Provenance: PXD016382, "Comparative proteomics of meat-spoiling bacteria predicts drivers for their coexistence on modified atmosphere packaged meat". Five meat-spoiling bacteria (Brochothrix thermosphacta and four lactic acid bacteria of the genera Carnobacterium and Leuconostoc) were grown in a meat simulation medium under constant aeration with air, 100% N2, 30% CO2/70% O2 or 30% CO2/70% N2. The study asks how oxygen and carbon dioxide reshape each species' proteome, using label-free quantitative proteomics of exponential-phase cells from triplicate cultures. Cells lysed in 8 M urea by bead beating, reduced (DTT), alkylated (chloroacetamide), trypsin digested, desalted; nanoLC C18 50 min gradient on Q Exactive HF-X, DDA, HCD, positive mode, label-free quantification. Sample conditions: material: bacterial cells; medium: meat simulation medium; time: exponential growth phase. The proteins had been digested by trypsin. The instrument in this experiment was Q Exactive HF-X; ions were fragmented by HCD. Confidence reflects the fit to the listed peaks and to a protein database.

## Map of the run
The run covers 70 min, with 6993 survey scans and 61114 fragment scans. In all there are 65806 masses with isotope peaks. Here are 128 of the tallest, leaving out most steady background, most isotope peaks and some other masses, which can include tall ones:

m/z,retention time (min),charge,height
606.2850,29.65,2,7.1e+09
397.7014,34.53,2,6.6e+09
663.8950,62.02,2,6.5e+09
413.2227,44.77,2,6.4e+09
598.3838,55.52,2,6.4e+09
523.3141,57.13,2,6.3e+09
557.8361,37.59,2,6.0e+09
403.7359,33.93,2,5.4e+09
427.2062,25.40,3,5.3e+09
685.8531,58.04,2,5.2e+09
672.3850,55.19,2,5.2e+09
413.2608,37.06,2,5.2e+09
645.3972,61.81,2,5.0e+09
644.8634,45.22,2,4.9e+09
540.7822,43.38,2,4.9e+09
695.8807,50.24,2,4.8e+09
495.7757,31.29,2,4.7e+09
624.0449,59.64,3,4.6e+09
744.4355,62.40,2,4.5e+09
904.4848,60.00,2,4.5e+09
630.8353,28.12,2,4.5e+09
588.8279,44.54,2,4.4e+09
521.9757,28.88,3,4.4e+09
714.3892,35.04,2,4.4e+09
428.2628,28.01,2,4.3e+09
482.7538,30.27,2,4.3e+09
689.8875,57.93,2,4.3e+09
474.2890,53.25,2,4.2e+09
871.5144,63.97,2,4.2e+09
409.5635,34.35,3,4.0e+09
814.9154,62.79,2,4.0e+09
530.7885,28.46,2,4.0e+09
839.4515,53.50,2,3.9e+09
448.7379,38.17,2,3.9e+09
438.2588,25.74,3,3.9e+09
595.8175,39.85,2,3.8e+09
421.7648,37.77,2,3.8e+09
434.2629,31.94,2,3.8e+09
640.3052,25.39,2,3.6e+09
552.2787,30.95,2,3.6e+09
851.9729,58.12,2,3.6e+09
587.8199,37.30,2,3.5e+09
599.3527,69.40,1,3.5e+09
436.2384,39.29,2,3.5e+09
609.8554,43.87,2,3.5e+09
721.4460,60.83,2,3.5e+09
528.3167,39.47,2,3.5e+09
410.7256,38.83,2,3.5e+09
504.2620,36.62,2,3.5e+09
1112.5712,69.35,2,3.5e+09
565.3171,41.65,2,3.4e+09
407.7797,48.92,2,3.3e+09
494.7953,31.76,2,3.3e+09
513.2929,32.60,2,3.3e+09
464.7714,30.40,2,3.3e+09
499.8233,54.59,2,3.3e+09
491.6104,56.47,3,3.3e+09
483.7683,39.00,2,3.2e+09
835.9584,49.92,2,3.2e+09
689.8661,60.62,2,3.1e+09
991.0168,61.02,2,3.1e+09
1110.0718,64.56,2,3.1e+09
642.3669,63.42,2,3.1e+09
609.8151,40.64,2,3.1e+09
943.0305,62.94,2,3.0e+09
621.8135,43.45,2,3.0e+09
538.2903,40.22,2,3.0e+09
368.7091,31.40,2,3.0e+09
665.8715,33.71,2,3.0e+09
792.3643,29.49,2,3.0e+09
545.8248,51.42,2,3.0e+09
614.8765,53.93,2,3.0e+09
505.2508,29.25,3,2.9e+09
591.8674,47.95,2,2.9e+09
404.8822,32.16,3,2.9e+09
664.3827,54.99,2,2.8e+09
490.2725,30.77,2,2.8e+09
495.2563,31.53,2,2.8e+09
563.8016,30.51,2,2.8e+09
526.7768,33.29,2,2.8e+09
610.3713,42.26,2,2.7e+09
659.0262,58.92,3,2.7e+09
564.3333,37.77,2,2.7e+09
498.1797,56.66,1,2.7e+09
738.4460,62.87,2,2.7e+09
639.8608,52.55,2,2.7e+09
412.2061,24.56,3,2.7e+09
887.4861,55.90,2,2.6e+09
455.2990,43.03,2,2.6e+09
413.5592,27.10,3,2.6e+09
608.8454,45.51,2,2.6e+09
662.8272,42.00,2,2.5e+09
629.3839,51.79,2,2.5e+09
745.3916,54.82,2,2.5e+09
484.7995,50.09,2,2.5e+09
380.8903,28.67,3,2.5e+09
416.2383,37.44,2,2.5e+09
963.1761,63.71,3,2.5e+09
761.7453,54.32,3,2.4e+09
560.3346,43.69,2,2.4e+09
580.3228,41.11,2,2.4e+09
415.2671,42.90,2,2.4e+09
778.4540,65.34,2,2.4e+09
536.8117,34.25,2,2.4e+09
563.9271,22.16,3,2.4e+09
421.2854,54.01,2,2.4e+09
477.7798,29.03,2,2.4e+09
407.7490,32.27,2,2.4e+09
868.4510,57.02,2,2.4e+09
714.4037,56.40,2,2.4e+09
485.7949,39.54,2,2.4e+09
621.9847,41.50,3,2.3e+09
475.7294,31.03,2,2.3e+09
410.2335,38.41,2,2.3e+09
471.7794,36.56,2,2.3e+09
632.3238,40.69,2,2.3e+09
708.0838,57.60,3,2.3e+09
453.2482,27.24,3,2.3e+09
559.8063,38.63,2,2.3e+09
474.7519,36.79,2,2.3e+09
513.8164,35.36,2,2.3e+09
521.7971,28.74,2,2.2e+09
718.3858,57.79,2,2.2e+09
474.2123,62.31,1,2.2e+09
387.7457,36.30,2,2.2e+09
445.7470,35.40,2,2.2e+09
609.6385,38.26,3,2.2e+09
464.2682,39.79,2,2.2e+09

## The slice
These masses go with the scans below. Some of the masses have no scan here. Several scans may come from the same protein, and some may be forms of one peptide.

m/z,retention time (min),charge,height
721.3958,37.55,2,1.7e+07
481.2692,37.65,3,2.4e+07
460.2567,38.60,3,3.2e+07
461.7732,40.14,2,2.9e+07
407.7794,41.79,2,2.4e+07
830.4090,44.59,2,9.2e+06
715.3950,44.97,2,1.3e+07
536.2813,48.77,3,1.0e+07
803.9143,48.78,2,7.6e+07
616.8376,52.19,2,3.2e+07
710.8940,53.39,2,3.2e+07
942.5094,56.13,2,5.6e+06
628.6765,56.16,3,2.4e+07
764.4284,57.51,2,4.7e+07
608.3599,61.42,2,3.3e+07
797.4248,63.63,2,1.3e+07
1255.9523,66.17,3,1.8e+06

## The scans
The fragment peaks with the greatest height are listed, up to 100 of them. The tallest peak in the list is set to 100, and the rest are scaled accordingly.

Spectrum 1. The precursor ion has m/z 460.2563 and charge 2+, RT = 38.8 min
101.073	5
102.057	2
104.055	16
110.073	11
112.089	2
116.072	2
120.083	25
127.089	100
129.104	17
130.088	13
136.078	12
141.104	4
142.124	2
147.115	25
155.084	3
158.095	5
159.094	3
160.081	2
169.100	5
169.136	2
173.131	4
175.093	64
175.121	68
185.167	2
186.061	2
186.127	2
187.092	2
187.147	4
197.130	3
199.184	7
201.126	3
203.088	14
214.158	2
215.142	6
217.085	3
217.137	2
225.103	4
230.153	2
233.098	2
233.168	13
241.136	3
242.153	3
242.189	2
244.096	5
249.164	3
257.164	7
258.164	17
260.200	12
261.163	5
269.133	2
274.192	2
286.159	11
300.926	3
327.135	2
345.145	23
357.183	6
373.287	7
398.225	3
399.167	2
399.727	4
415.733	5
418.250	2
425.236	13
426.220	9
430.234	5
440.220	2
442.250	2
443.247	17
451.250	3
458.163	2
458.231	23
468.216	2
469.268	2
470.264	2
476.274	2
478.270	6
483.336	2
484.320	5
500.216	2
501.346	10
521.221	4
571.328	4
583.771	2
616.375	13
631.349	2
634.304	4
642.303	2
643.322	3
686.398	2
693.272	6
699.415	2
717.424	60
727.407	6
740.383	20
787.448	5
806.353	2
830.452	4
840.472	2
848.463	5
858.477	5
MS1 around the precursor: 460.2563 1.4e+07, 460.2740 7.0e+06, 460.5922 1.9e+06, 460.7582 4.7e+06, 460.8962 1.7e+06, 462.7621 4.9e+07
Matched peaks: {"y1 +K": 147.115, "y2 +I": 260.200, "y3 +L": 373.287, "y4 +Q": 501.346, "y5 +D": 616.375, "y6 +T": 717.424, "y7 +M": 848.463, "b2 +AM": 203.088, "y1-H2O": 129.104, "y1-NH3": 130.088, "y2-H2O": 242.189, "y4-H2O": 483.336, "y4-NH3": 484.320, "y6-H2O": 699.415, "y7-H2O": 830.452, "y7-H2O²⁺": 415.733, "b6-H2O": 642.303, "a2": 175.093, "precursor-H2O²⁺": 451.250, "int(TDQ-H2O)": 327.135, "int(TDQ)": 345.145, "int(DQL)": 357.183, "int(TDQL)": 458.231, "int(DQLI)": 470.264, "imm. Q": 101.073, "imm. M": 104.055}
Proposed sequence: AMTDQLIK, 99%
Source protein: DRTGG domain-containing protein (CKN69_12340, A0A2R8A1G5)

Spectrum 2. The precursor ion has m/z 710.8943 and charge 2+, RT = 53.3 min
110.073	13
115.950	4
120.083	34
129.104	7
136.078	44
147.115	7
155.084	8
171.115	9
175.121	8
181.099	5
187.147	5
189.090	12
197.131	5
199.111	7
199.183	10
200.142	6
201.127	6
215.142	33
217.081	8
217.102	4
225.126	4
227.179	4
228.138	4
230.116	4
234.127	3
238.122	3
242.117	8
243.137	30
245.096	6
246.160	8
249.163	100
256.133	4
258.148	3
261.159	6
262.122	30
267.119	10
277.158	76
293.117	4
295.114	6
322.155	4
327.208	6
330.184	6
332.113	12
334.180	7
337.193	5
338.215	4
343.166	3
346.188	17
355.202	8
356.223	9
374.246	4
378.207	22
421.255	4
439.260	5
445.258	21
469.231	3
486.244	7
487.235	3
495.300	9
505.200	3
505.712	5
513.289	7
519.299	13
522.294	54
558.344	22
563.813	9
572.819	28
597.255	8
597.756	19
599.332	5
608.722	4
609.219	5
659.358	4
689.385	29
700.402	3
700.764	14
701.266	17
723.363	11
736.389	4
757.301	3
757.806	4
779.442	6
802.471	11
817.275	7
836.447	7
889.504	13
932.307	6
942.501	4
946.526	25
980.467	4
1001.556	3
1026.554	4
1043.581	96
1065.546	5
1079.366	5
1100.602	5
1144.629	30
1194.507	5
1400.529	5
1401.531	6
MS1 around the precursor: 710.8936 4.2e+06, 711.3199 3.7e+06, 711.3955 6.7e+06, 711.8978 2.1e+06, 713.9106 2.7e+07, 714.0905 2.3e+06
Matched peaks: {"y1 +R": 175.121, "y3 +GN": 346.188, "y4 +V": 445.258, "y5 +I": 558.344, "y6 +M": 689.385, "y7 +L": 802.471, "y8 +S": 889.504, "y9 +G": 946.526, "y10 +P": 1043.581, "y10²⁺": 522.294, "y11 +T": 1144.629, "y11²⁺": 572.819, "b2 +YI": 277.158, "b3 +T": 378.207, "y10-NH3": 1026.554, "y10-H2O²⁺": 513.289, "y11-H2O²⁺": 563.813, "a2": 249.163, "int(PG)": 155.084, "int(TP-CO)": 171.115, "int(TP-H2O)": 181.099, "int(IT-CO)": 187.147, "int(IT-H2O)": 197.131, "int(TP)": 199.111, "int(SL)": 201.127, "int(IT)": 215.142, "int(TPG-H2O)": 238.122, "int(PGS)": 242.117, "int(TPG)": 256.133, "int(GSL)": 258.148, "int(TPGS)": 343.166, "int(PGSL)": 355.202, "int(PGSLM)": 486.244, "int(PGSLMI)": 599.332, "imm. Y": 136.078}
Proposed sequence: YITPGSLMIVGNR, 99%
Source protein: DRTGG domain-containing protein (CKN69_12340, A0A2R8A1G5)
Likely co-fragmented peptide: SEDFYYEILNK/2 at m/z 710.85, with y1 147.115, y2 261.159, b3 332.113, y3 374.246, y6 779.442, y7 942.501

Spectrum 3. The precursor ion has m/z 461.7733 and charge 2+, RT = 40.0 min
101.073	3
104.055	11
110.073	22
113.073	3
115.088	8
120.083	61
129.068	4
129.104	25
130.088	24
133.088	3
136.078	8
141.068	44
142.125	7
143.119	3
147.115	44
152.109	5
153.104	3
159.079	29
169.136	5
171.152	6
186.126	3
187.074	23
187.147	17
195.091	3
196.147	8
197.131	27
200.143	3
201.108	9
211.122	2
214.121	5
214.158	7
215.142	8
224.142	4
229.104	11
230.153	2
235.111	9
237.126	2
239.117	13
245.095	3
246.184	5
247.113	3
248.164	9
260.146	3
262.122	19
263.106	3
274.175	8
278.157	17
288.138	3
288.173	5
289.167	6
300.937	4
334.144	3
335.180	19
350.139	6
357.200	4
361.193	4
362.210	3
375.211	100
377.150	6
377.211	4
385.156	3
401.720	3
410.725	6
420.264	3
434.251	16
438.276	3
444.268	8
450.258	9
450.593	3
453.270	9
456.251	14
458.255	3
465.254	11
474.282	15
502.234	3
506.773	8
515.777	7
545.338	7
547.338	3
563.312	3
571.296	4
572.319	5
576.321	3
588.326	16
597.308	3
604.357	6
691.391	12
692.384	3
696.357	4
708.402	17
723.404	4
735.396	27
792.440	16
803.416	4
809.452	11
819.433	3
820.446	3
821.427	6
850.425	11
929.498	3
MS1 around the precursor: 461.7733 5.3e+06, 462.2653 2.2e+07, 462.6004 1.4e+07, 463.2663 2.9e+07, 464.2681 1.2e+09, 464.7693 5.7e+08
Matched peaks: {"y1 +K": 147.115, "y2 +V": 246.184, "y5 +GEI": 545.338, "y6 +Y": 708.402, "y7 +T": 809.452, "b2 +LT": 215.142, "y1-H2O": 129.104, "y1-NH3": 130.088, "b2-H2O": 197.131, "a2": 187.147, "imm. Y": 136.078}
Proposed sequence: LTYGEIVK, 98%
Source protein: DRTGG domain-containing protein (CKN69_12340, A0A2R8A1G5)
Likely co-fragmented peptide: ADFNVPMK/2 at m/z 461.23, with b2 187.074, y2 278.157, b3 334.144, y3 375.211, y4 474.282, y5 588.326, y6 735.396, y7 850.425

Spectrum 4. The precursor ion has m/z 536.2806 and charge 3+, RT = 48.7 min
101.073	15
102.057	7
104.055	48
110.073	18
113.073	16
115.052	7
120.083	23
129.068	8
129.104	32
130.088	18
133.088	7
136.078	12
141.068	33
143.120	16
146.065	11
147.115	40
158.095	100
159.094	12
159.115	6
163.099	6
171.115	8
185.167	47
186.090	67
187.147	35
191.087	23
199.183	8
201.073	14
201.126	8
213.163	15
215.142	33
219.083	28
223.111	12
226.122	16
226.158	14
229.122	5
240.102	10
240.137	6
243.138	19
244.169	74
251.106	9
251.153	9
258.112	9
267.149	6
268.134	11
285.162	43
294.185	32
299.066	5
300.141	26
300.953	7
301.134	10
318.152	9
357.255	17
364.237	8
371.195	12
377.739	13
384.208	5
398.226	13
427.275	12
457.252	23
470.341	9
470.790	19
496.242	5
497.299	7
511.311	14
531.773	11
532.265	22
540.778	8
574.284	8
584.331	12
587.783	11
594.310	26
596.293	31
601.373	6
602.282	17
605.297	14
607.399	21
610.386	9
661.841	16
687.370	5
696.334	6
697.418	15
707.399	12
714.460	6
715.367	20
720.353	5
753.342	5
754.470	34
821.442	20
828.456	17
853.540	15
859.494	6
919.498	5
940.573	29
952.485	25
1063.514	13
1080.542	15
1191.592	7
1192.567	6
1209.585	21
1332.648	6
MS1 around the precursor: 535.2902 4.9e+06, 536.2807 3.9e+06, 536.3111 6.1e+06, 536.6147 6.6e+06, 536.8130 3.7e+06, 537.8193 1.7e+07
Matched peaks: {"y1 +K": 147.115, "y2 +F": 294.185, "y3 +Y": 457.252, "y4 +H": 594.310, "y5 +L": 707.399, "y6 +N": 821.442, "y7 +M": 952.485, "y8 +Q": 1080.542, "y8²⁺": 540.778, "y9 +E": 1209.585, "y9²⁺": 605.297, "y10²⁺ +I": 661.841, "b2 +NA": 186.090, "b3 +V": 285.162, "y1-H2O": 129.104, "y1-NH3": 130.088, "y8-NH3": 1063.514, "y8-NH3²⁺": 532.265, "y9-H2O": 1191.592, "y9-NH3": 1192.567, "y9-H2O²⁺": 596.293, "b3-H2O": 267.149, "b3-NH3": 268.134, "a2": 158.095, "int(IEQ)": 371.195, "int(MNLH)": 496.242, "imm. Q": 101.073, "imm. E": 102.057, "imm. M": 104.055, "imm. H": 110.073, "imm. F": 120.083, "imm. Y": 136.078}
Proposed sequence: NAVIEQMNLHYFK, 99%
Source protein: DRTGG domain-containing protein (CKN69_12340, A0A2R8A1G5)
Likely co-fragmented peptide: MSVFHILPK/2 at m/z 536.31, with b2 219.083, y2 244.169, b3 318.152, y3 357.255, y4 470.341, b5 602.282, y5 607.399, b6 715.367, y6 754.470, b7 828.456, y7 853.540, y8 940.573

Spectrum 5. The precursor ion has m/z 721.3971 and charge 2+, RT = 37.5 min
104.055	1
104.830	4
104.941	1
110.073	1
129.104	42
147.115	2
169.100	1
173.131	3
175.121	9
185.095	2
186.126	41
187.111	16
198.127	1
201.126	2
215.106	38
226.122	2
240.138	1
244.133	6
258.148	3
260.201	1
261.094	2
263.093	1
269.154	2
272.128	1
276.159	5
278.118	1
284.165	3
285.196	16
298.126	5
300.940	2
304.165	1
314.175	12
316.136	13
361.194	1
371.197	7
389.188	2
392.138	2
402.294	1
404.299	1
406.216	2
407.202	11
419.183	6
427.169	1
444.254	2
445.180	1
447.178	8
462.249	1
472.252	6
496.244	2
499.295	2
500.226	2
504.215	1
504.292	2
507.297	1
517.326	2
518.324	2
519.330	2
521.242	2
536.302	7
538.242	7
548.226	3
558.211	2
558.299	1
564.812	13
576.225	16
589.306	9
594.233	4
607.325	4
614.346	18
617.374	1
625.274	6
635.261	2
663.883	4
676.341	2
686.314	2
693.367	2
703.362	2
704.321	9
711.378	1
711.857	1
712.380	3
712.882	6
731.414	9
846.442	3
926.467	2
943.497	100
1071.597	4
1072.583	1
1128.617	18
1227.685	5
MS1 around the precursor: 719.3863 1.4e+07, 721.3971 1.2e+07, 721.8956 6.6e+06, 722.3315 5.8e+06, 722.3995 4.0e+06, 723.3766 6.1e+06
Matched peaks: {"y1 +R": 175.121, "y2 +E": 304.165, "y5 +LSI": 617.374, "y6 +N": 731.414, "y7 +D": 846.442, "y8 +P": 943.497, "y8²⁺": 472.252, "y9 +K": 1071.597, "y9²⁺": 536.302, "y10 +G": 1128.617, "y10²⁺": 564.812, "y11 +V": 1227.685, "y11²⁺": 614.346, "y12²⁺ +V": 663.883, "b2 +DV": 215.106, "b3 +V": 314.175, "b4 +G": 371.197, "b5 +K": 499.295, "b7 +PD": 711.378, "y8-NH3": 926.467, "b7-H2O": 693.367, "a2": 187.111, "precursor-NH3²⁺": 712.882, "int(LS-CO)": 173.131, "int(GK)": 186.126, "int(LS)": 201.126, "int(VGK)": 285.196}
Proposed sequence: DVVGKPDNLSIER, 99%
Source protein: DRTGG domain-containing protein (CKN69_12340, A0A2R8A1G5)

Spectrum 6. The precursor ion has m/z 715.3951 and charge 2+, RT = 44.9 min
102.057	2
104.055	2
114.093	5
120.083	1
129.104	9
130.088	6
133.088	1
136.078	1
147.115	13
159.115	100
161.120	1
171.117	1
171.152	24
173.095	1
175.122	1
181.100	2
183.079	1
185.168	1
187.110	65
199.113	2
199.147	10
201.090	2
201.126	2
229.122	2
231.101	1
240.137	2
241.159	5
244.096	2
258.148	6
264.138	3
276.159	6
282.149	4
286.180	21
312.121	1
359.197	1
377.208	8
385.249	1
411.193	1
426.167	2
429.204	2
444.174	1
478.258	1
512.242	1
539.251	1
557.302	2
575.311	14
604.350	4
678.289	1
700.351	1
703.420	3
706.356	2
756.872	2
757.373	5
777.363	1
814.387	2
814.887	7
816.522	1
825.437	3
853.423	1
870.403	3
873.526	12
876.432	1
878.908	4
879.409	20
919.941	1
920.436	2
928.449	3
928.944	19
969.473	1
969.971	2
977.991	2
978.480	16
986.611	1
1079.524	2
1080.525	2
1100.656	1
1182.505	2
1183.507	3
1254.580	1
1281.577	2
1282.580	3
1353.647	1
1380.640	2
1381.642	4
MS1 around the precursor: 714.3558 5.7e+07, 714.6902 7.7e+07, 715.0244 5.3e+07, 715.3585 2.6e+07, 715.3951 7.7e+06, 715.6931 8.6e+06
Matched peaks: {"y1 +R": 175.122, "y5": 604.350, "y6 +V": 703.420, "y8 +GL": 873.526, "y9 +I": 986.611, "y10 +N": 1100.656, "b2 +EA": 201.090, "b4 +EN": 444.174, "b2-H2O": 183.079, "b3-H2O": 312.121, "b4-H2O": 426.167, "b5-H2O": 539.251, "a1": 102.057, "a2": 173.095}
Proposed sequence: EAENIGLVSTIQR, 90%
Source protein: DRTGG domain-containing protein (CKN69_12340, A0A2R8A1G5)

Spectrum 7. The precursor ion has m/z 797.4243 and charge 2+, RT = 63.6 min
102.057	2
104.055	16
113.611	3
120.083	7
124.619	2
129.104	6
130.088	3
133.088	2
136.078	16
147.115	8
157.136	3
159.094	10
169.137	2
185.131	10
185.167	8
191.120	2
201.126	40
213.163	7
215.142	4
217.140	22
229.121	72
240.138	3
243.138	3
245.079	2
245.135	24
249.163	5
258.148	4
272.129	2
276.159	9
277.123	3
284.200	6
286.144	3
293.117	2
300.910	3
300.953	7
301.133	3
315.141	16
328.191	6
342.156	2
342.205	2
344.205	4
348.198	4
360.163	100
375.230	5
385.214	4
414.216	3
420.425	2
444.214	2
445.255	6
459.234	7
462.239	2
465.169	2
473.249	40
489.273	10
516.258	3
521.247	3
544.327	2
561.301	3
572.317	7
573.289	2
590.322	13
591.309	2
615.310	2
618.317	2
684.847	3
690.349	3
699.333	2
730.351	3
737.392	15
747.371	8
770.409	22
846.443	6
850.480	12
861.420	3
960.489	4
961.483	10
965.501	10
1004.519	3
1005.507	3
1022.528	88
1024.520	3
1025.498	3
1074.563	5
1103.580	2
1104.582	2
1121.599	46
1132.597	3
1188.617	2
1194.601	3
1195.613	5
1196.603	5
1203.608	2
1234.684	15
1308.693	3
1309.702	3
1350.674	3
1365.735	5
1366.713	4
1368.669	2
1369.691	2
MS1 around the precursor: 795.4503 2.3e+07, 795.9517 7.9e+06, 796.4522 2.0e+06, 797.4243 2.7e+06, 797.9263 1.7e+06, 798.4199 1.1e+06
Matched peaks: {"y1 +K": 147.115, "y2 +E": 276.159, "y3 +V": 375.230, "y4 +N": 489.273, "y5 +T": 590.322, "y6 +F": 737.392, "y7 +I": 850.480, "y8 +D": 965.501, "y9 +G": 1022.528, "y10 +V": 1121.599, "y10²⁺": 561.301, "y11 +L": 1234.684, "y12 +M": 1365.735, "b2 +DI": 229.121, "b3 +M": 360.163, "b4 +L": 473.249, "b5 +V": 572.317, "b9": 1004.519, "y1-H2O": 129.104, "y1-NH3": 130.088, "y2-H2O": 258.148, "y5-NH3": 573.289, "y9-NH3": 1005.507, "y10-H2O": 1103.580, "b3-H2O": 342.156, "a2": 201.126, "a4": 445.255, "a5": 544.327, "int(LV-CO)": 185.167, "int(LV)": 213.163, "int(IM-CO)": 217.140, "int(IM)": 245.135, "int(VGD)": 272.129, "int(GDI)": 286.144, "int(MLV)": 344.205, "int(LVGD)": 385.214, "int(TNVE)": 444.214, "int(FTNV)": 462.239, "imm. E": 102.057, "imm. M": 104.055, "imm. F": 120.083, "y10-H2O M+1": 1104.582}
Proposed sequence: DIMLVGDIFTNVEK, 99%
Source protein: DRTGG domain-containing protein (CKN69_12340, A0A2R8A1G5)

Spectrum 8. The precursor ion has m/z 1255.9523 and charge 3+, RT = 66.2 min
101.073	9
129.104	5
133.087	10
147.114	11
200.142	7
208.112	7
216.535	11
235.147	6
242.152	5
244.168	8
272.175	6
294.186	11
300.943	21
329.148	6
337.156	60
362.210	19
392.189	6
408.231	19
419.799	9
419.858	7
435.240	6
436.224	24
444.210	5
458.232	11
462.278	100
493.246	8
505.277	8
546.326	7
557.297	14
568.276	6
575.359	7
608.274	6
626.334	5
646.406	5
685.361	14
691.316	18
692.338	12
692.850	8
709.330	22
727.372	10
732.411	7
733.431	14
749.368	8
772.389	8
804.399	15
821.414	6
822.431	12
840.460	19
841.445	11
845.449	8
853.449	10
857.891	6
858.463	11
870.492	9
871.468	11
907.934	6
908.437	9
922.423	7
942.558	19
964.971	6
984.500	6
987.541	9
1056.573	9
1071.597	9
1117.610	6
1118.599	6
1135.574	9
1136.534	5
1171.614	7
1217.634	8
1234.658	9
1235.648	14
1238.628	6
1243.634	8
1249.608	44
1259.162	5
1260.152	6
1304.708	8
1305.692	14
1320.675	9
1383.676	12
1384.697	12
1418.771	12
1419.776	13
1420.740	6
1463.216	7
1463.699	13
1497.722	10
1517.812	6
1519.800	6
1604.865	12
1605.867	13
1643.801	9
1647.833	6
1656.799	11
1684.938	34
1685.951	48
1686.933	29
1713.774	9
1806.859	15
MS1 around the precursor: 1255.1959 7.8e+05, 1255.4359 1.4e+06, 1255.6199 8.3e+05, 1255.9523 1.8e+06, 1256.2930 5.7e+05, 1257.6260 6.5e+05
Matched peaks: {"y1 +K": 147.114, "y2 +F": 294.186, "y4 +PA": 462.278, "y5 +I": 575.359, "y6 +A": 646.406, "y7 +S": 733.431, "y8 +H": 870.492, "y9 +W": 1056.573, "y10 +D": 1171.614, "y12 +PD": 1383.676, "y12²⁺": 692.338, "y13 +N": 1497.722, "y13²⁺": 749.368, "y15 +SE": 1713.774, "y16²⁺ +T": 907.934, "y22²⁺": 1249.608, "y26²⁺": 1463.699, "y30²⁺": 1656.799, "y1-H2O": 129.104, "b2-H2O": 208.112, "b3-NH3": 337.156, "b4-H2O": 435.240, "b4-NH3": 436.224, "b5-NH3": 493.246, "b6-NH3": 608.274, "b7-NH3": 709.330, "b8-H2O": 821.414, "b11-H2O": 1136.534, "b13-H2O": 1320.675, "a1": 101.073, "int(AEQ)": 329.148, "y16²⁺ M+1": 908.437}
Proposed sequence: QPQVGDTIADQ[Deamidated]IAEQLELTSENPDDWHSAIPAFK with an M+1 precursor, 70% or QPQVGDTIADQIAEQ[Deamidated]LELTSENPDDWHSAIPAFK with an M+1 precursor, 10% or QPQVGDTIADQIAEQLELTSENPDDWHSAIPAFK with an M+2 precursor, 5% or QPQVGDTIADQIAEQLELTSEN[Deamidated]PDDWHSAIPAFK with an M+1 precursor, 5%
Source protein: DRTGG domain-containing protein (CKN69_12340, A0A2R8A1G5)

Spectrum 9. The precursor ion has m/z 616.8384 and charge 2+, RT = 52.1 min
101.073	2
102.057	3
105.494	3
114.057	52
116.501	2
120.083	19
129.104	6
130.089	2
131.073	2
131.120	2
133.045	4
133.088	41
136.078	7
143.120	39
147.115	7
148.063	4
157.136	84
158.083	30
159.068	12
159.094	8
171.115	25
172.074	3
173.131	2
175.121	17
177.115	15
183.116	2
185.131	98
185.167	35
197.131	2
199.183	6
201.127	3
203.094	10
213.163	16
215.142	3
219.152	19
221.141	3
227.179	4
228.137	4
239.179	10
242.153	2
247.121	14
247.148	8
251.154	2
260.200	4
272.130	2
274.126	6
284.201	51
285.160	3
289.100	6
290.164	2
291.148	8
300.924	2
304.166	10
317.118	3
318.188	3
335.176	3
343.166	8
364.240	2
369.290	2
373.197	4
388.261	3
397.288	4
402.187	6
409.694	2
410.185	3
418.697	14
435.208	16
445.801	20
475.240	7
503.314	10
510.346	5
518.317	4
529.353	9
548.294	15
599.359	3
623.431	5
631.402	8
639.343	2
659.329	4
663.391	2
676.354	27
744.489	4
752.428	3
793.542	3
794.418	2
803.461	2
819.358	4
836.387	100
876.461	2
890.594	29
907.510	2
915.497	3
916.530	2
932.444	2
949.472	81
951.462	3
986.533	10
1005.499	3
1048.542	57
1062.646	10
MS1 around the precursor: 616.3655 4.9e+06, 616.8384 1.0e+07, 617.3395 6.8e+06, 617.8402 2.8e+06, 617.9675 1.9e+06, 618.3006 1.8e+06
Matched peaks: {"y1 +R": 175.121, "y2 +E": 304.166, "y3 +M": 435.208, "y4 +L": 548.294, "y5 +Q": 676.354, "y6 +C[Carbamidomethyl]": 836.387, "y6²⁺": 418.697, "y7 +I": 949.472, "y7²⁺": 475.240, "y8 +V": 1048.542, "b2 +AI": 185.131, "b3 +V": 284.201, "b4 +I": 397.288, "y5-NH3": 659.329, "y6-NH3": 819.358, "y6-H2O²⁺": 409.694, "y6-NH3²⁺": 410.185, "y7-NH3": 932.444, "a2": 157.136, "a4": 369.290, "int(IV-CO)": 185.167, "int(IV)": 213.163, "int(QL)": 242.153, "int(IC[Carbamidomethyl])": 274.126, "int(C[Carbamidomethyl]Q)": 289.100, "int(VIC[Carbamidomethyl])": 373.197, "int(IC[Carbamidomethyl]Q)": 402.187, "imm. Q": 101.073, "imm. E": 102.057, "imm. C(cam)": 133.045}
Proposed sequence: AIVIC[Carbamidomethyl]QLMER, 99%
Source protein: DRTGG domain-containing protein (CKN69_12340, A0A2R8A1G5)
Likely co-fragmented peptide: FVAYLTEVYK/2 at m/z 616.84, with y1 147.115, b2 247.148, b3 318.188, y5 639.343, y6 752.428, y7 915.497, y8 986.533

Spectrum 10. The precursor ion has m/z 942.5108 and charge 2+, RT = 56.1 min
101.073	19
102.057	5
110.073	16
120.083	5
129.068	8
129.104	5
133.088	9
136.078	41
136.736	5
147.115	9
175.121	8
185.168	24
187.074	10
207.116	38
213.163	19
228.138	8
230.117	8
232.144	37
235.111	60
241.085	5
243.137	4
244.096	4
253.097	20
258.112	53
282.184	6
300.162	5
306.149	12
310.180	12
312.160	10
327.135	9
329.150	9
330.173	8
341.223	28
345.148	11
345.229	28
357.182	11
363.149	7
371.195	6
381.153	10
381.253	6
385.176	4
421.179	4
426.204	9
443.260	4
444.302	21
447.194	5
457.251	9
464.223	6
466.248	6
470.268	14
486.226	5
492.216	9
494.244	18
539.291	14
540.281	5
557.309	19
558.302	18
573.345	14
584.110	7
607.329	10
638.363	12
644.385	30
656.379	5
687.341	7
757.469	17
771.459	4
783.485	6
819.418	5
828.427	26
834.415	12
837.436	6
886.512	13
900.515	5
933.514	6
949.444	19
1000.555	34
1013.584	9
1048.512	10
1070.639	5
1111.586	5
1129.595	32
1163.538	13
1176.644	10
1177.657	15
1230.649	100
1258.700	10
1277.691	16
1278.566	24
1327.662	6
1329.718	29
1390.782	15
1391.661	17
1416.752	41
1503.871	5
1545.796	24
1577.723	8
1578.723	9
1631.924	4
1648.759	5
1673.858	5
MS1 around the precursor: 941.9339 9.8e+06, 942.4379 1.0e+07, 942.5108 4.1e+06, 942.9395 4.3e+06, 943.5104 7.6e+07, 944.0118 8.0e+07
Matched peaks: {"y1 +R": 175.121, "y5": 557.309, "y9": 1013.584, "y10 +Y": 1176.644, "y11 +T": 1277.691, "y12 +L": 1390.782, "y13 +I": 1503.871, "y14 +Q": 1631.924, "b2 +HD": 253.097, "b3 +Q": 381.153, "b4 +I": 494.244, "b5 +L": 607.329, "y5-NH3": 540.281, "b3-H2O": 363.149, "a4": 466.248, "imm. Q": 101.073, "imm. E": 102.057, "imm. H": 110.073, "imm. Y": 136.078}
Proposed sequence: HDQILTYIETLPVGER, 90%
Source protein: DRTGG domain-containing protein (CKN69_12340, A0A2R8A1G5)
Likely co-fragmented peptide: LVQESVTENEIAEVIGR/2 at m/z 943.51, with b2 213.163, y2 232.144, b3 341.223, y3 345.229, y4 444.302, b4 470.268, y5 573.345, y6 644.385, y7 757.469, y8 886.512, y9 1000.555, y10 1129.595, y11 1230.649, y12 1329.718, y13 1416.752, y14 1545.796, y15 1673.858

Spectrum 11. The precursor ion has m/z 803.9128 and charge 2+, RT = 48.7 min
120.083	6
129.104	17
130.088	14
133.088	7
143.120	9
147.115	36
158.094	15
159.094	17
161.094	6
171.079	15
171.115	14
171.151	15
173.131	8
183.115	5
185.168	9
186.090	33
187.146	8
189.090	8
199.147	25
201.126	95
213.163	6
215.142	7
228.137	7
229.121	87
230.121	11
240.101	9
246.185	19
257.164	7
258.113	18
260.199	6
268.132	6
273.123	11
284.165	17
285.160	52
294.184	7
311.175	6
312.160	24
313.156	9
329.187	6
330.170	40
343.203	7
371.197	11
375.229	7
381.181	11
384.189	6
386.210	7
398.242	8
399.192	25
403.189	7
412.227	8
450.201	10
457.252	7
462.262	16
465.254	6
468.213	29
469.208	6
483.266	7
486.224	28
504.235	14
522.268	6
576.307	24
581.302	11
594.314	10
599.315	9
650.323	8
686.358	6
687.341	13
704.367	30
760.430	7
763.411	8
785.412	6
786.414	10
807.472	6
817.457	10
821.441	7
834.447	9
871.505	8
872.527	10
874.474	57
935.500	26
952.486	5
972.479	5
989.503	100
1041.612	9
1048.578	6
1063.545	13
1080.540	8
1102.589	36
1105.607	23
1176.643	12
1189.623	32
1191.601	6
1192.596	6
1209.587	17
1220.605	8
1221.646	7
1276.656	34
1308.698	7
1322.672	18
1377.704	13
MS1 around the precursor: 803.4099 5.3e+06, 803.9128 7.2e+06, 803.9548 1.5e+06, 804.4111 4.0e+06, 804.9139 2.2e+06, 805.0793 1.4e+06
The same neutral mass as scan 4, at another charge and at about the same time. Recurring here: scan 4's y1, y2, y3, y4, y6, y7, y8 and y9.
Matched peaks: {"y1 +K": 147.115, "y2 +F": 294.184, "y3 +Y": 457.252, "y4 +H": 594.314, "y6 +NL": 821.441, "y7 +M": 952.486, "y8 +Q": 1080.540, "y9 +E": 1209.587, "y10 +I": 1322.672, "b2 +NA": 186.090, "b3 +V": 285.160, "b4 +I": 398.242, "y1-H2O": 129.104, "y1-NH3": 130.088, "b3-NH3": 268.132, "a2": 158.094, "a3": 257.164, "imm. F": 120.083}
Proposed sequence: NAVIEQMNLHYFK, 90%
Source protein: DRTGG domain-containing protein (CKN69_12340, A0A2R8A1G5)
Likely co-fragmented peptide: DLTSSIDGLQNSEVK/2 at m/z 803.40, with b2 229.121, y2 246.185, b3 330.170, y3 375.229, y4 462.262, b5 504.235, y5 576.307, y6 704.367, y7 817.457, y8 874.474, y9 989.503, y10 1102.589, y11 1189.623, y12 1276.656, y13 1377.704

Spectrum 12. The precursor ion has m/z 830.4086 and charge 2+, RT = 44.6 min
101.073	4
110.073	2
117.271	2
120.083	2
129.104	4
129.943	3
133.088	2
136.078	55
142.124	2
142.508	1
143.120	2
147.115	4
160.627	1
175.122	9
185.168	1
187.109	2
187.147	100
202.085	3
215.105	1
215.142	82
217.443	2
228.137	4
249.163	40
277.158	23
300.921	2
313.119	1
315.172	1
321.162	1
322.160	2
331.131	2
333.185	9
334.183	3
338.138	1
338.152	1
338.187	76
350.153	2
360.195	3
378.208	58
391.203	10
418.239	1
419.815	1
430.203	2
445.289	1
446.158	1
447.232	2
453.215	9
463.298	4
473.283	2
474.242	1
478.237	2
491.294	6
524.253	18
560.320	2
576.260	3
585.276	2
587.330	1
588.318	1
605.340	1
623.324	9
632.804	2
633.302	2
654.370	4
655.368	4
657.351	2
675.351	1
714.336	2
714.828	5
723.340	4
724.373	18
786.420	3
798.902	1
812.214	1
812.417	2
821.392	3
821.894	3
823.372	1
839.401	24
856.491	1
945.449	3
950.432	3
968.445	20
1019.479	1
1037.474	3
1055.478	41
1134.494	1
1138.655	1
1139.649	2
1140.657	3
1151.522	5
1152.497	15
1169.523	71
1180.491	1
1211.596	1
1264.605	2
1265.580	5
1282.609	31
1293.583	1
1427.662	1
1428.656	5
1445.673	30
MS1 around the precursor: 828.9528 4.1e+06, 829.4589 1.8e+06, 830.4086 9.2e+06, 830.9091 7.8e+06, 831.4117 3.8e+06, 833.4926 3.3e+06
Matched peaks: {"y1 +R": 175.122, "y2 +Y": 338.187, "y3 +D": 453.215, "y4 +A": 524.253, "y5 +V": 623.324, "y6 +T": 724.373, "y7 +D": 839.401, "y8 +E": 968.445, "y9 +S": 1055.478, "y10 +N": 1169.523, "y11 +L": 1282.609, "y12 +Y": 1445.673, "y12²⁺": 723.340, "b2 +TI": 215.142, "b3 +Y": 378.208, "b4 +L": 491.294, "b5 +N": 605.340, "y2-NH3": 321.162, "y8-H2O": 950.432, "y10-H2O": 1151.522, "y10-NH3": 1152.497, "y10-H2O²⁺": 576.260, "y11-H2O": 1264.605, "y11-NH3": 1265.580, "y11-H2O²⁺": 632.804, "y12-H2O": 1427.662, "y12-NH3": 1428.656, "y12-H2O²⁺": 714.336, "y12-NH3²⁺": 714.828, "b3-H2O": 360.195, "b4-H2O": 473.283, "b5-H2O": 587.330, "b6-NH3": 675.351, "b9-H2O": 1019.479, "a2": 187.147, "a4": 463.298, "precursor-NH3²⁺": 821.894, "int(NS)": 202.085, "int(LN)": 228.137, "int(IY-CO)": 249.163, "int(IY)": 277.158, "int(NSE-H2O)": 313.119, "int(LNS)": 315.172, "int(NSE)": 331.131, "int(YLN)": 391.203, "int(NSED)": 446.158, "int(YLNS)": 478.237, "imm. Y": 136.078, "y11-H2O²⁺ M+1": 633.302}
Proposed sequence: TIYLNSEDTVADYR, 99%
Source protein: DRTGG domain-containing protein (CKN69_12340, A0A2R8A1G5)

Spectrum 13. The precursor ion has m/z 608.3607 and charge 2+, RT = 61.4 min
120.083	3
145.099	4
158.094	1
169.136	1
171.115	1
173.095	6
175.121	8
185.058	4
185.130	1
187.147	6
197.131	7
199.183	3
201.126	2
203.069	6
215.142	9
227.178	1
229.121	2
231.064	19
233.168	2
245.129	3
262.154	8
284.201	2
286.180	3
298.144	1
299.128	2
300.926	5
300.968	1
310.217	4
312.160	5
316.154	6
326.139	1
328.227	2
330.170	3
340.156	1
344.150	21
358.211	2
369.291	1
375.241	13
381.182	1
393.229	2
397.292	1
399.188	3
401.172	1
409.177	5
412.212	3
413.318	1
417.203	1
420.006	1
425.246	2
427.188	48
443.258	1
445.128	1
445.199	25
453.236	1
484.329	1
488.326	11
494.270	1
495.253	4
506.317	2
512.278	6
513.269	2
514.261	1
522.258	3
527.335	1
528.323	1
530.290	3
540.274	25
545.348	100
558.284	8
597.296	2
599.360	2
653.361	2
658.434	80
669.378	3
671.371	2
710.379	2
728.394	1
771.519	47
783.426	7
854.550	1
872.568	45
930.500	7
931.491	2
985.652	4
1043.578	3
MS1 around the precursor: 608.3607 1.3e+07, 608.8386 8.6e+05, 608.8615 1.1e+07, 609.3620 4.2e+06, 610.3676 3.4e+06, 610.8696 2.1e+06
Matched peaks: {"y1 +R": 175.121, "y2 +S": 262.154, "y3 +I": 375.241, "y4 +I": 488.326, "y5 +G": 545.348, "y6 +I": 658.434, "y7 +L": 771.519, "y8 +T": 872.568, "y9 +L": 985.652, "b2 +DD": 231.064, "b3 +L": 344.150, "b4 +T": 445.199, "b5 +L": 558.284, "b6 +I": 671.371, "b7 +G": 728.394, "y1-NH3": 158.094, "y2-NH3": 245.129, "y3-NH3": 358.211, "y5-H2O": 527.335, "y5-NH3": 528.323, "y8-H2O": 854.550, "y9-H2O²⁺": 484.329, "b3-H2O": 326.139, "b4-H2O": 427.188, "b5-H2O": 540.274, "b6-H2O": 653.361, "b7-H2O": 710.379, "a2": 203.069, "a3": 316.154, "a4": 417.203, "a5": 530.290, "int(IG)": 171.115, "int(LT-CO)": 187.147, "int(LT-H2O)": 197.131, "int(LI-CO)": 199.183, "int(IS)": 201.126, "int(LT)": 215.142, "int(LI)": 227.178, "int(DL)": 229.121, "int(LIG)": 284.201, "int(LTL-H2O)": 310.217, "int(DLT-H2O)": 312.160, "int(LTL)": 328.227, "int(DLT)": 330.170, "int(DLTL)": 443.258}
Proposed sequence: DDLTLIGIISR, 99%
Source protein: DRTGG domain-containing protein (CKN69_12340, A0A2R8A1G5)
Likely co-fragmented peptide: TALFNYLFAR/2 at m/z 608.34, with b2 173.095, b3 286.180, y3 393.229, y4 506.317, y5 669.378, y6 783.426, y7 930.500, y8 1043.578

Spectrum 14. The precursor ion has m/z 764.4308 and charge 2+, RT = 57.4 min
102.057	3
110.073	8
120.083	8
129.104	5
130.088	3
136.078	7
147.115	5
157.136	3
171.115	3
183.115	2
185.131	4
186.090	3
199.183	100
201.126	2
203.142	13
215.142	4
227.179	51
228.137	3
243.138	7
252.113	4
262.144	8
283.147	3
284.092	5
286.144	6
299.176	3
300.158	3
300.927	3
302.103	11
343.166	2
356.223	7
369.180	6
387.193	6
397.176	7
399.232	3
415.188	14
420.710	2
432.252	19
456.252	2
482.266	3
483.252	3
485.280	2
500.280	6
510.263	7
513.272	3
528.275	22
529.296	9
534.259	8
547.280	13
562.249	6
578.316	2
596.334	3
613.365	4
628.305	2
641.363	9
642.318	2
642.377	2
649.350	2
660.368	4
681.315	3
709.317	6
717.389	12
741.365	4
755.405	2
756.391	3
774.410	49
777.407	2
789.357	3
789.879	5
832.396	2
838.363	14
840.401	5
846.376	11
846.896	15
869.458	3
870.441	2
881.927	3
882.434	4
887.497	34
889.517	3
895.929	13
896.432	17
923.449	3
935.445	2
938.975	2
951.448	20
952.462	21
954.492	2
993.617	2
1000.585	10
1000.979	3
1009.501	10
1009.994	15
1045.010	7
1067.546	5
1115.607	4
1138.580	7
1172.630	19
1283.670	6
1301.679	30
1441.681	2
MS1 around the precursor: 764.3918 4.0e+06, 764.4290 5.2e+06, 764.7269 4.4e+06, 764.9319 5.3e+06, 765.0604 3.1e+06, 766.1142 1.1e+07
Matched peaks: {"y1 +K": 147.115, "y2 +D": 262.144, "y4 +GL": 432.252, "y5 +D": 547.280, "y6 +I": 660.368, "y7 +G": 717.389, "y8 +G": 774.410, "y9 +L": 887.497, "y10 +I": 1000.585, "y11 +D": 1115.607, "y12 +G": 1172.630, "y13 +E": 1301.679, "b2 +II": 227.179, "b3 +E": 356.223, "b5 +GD": 528.275, "b6 +I": 641.363, "y1-H2O": 129.104, "y1-NH3": 130.088, "y13-H2O": 1283.670, "b5-H2O": 510.263, "a2": 199.183, "a5": 500.280, "a6": 613.365, "int(LG)": 171.115, "int(IE-CO)": 215.142, "int(LGG)": 228.137, "int(IE)": 243.138, "int(EGD-H2O)": 284.092, "int(GDI)": 286.144, "int(IEG)": 300.158, "int(EGD)": 302.103, "int(GGID)": 343.166, "int(GDIL)": 399.232, "int(IEGD)": 415.188, "imm. E": 102.057}
Proposed sequence: IIEGDILGGIDGLDK, 99%
Source protein: DRTGG domain-containing protein (CKN69_12340, A0A2R8A1G5)

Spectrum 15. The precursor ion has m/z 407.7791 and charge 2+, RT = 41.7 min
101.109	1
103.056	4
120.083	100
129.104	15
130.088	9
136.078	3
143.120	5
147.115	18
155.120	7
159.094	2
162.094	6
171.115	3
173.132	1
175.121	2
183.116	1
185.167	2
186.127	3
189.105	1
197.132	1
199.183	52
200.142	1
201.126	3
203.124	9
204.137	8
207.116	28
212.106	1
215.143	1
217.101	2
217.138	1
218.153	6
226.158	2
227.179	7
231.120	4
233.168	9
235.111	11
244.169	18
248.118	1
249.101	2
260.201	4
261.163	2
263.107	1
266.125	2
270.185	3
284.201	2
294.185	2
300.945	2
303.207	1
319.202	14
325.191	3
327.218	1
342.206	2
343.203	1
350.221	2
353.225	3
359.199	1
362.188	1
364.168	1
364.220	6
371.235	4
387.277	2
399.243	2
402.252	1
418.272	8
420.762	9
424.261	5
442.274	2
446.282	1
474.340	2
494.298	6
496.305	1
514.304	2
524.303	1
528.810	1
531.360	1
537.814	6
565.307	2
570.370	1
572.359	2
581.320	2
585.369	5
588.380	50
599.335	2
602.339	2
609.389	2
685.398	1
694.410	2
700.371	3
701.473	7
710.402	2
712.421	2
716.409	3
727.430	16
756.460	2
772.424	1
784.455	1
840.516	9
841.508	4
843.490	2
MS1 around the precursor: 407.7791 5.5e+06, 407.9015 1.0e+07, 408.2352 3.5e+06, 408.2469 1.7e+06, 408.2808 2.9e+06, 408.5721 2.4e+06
Matched peaks: {"y1 +K": 147.115, "y2 +A": 218.153, "y3 +T": 319.202, "y4 +V": 418.272, "y5 +I": 531.360, "y6 +G": 588.380, "b2 +LI": 227.179, "b3 +G": 284.201, "y1-H2O": 129.104, "y1-NH3": 130.088, "y2-H2O": 200.142, "y2-NH3": 201.126, "y6-H2O": 570.370, "a2": 199.183, "int(GIV)": 270.185, "int(GIVT)": 371.235, "imm. K": 101.109}
Proposed sequence: LIGIVTAK, 98%
Source protein: DRTGG domain-containing protein (CKN69_12340, A0A2R8A1G5)
Likely co-fragmented peptide: FSFIGRPNVGK/3 at m/z 407.90, with y2 204.137, b2 235.111, y3 303.207, y5 514.304, y7 727.430, y8 840.516

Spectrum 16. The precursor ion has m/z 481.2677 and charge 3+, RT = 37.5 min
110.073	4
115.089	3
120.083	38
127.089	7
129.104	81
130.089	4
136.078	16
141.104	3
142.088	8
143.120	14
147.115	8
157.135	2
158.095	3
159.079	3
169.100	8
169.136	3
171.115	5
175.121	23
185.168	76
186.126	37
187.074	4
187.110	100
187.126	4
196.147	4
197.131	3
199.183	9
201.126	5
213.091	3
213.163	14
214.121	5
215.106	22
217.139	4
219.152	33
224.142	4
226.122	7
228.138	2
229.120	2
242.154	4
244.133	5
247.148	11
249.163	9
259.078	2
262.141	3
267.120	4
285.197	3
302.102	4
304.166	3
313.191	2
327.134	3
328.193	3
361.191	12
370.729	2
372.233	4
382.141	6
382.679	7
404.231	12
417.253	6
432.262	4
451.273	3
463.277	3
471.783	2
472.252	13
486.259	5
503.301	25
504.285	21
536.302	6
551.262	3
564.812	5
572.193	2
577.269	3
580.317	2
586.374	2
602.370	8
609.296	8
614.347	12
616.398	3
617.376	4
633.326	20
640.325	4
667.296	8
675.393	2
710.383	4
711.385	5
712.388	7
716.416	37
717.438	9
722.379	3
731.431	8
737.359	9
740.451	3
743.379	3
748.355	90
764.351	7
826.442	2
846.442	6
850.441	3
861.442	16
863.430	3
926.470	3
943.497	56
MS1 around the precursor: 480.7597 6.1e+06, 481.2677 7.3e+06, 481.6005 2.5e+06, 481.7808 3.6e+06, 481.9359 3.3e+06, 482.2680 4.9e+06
Same neutral mass as scan 5, in a different charge state and at about the same time. Shared peaks include scan 5's y2, y5, y7, y8, y8²⁺, y9²⁺, y10²⁺ and y11²⁺.
Matched peaks: {"y1 +R": 175.121, "y2 +E": 304.166, "y3 +I": 417.253, "y4 +S": 504.285, "y5 +L": 617.376, "y7 +DN": 846.442, "y8 +P": 943.497, "y8²⁺": 472.252, "y9²⁺ +K": 536.302, "y10²⁺ +G": 564.812, "y11²⁺ +V": 614.347, "b2 +DV": 215.106, "y1-NH3": 158.095, "y4-NH3²⁺": 244.133, "y8-NH3": 926.470, "a2": 187.110, "int(VGK)": 285.197, "int(PDN)": 327.134}
Proposed sequence: DVVGKPDNLSIER, 99%
Source protein: DRTGG domain-containing protein (CKN69_12340, A0A2R8A1G5)
Likely co-fragmented peptide: FVNVVATGR/2 at m/z 481.78, with b2 247.148, b3 361.191, y4 404.231, y5 503.301, y6 602.370, y7 716.416

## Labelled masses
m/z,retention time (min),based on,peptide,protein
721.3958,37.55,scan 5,DVVGKPDNLSIER,DRTGG domain-containing protein (A0A2R8A1G5)
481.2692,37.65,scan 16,DVVGKPDNLSIER,DRTGG domain-containing protein (A0A2R8A1G5)
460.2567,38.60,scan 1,AMTDQLIK,DRTGG domain-containing protein (A0A2R8A1G5)
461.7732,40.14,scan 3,LTYGEIVK,DRTGG domain-containing protein (A0A2R8A1G5)
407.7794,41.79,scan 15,LIGIVTAK,DRTGG domain-containing protein (A0A2R8A1G5)
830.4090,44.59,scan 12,TIYLNSEDTVADYR,DRTGG domain-containing protein (A0A2R8A1G5)
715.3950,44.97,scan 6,EAENIGLVSTIQR,DRTGG domain-containing protein (A0A2R8A1G5)
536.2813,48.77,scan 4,NAVIEQMNLHYFK,DRTGG domain-containing protein (A0A2R8A1G5)
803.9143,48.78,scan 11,NAVIEQMNLHYFK,DRTGG domain-containing protein (A0A2R8A1G5)
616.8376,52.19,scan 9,AIVIC[Carbamidomethyl]QLMER,DRTGG domain-containing protein (A0A2R8A1G5)
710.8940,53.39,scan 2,YITPGSLMIVGNR,DRTGG domain-containing protein (A0A2R8A1G5)
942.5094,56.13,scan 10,HDQILTYIETLPVGER,DRTGG domain-containing protein (A0A2R8A1G5)
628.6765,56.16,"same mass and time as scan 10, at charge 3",HDQILTYIETLPVGER,DRTGG domain-containing protein (A0A2R8A1G5)
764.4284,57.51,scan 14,IIEGDILGGIDGLDK,DRTGG domain-containing protein (A0A2R8A1G5)
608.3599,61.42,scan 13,DDLTLIGIISR,DRTGG domain-containing protein (A0A2R8A1G5)
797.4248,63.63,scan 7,DIMLVGDIFTNVEK,DRTGG domain-containing protein (A0A2R8A1G5)
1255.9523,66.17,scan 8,QPQVGDTIADQ[Deamidated]IAEQLELTSENPDDWHSAIPAFK with an M+1 precursor (uncertain),DRTGG domain-containing protein (A0A2R8A1G5)

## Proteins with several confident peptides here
- Scans 1, 2, 3, 4, 5, 6, 7, 8, 9, 10, 11, 12, 13, 14, 15 and 16: 14 peptides of DRTGG domain-containing protein (CKN69_12340, A0A2R8A1G5). These scans cover residues 5-20, 43-55, 72-94, 112-124, 178-185, 187-214, 234-254, 289-299, 312-345, 383-395 and 433-442 of its 443 residues.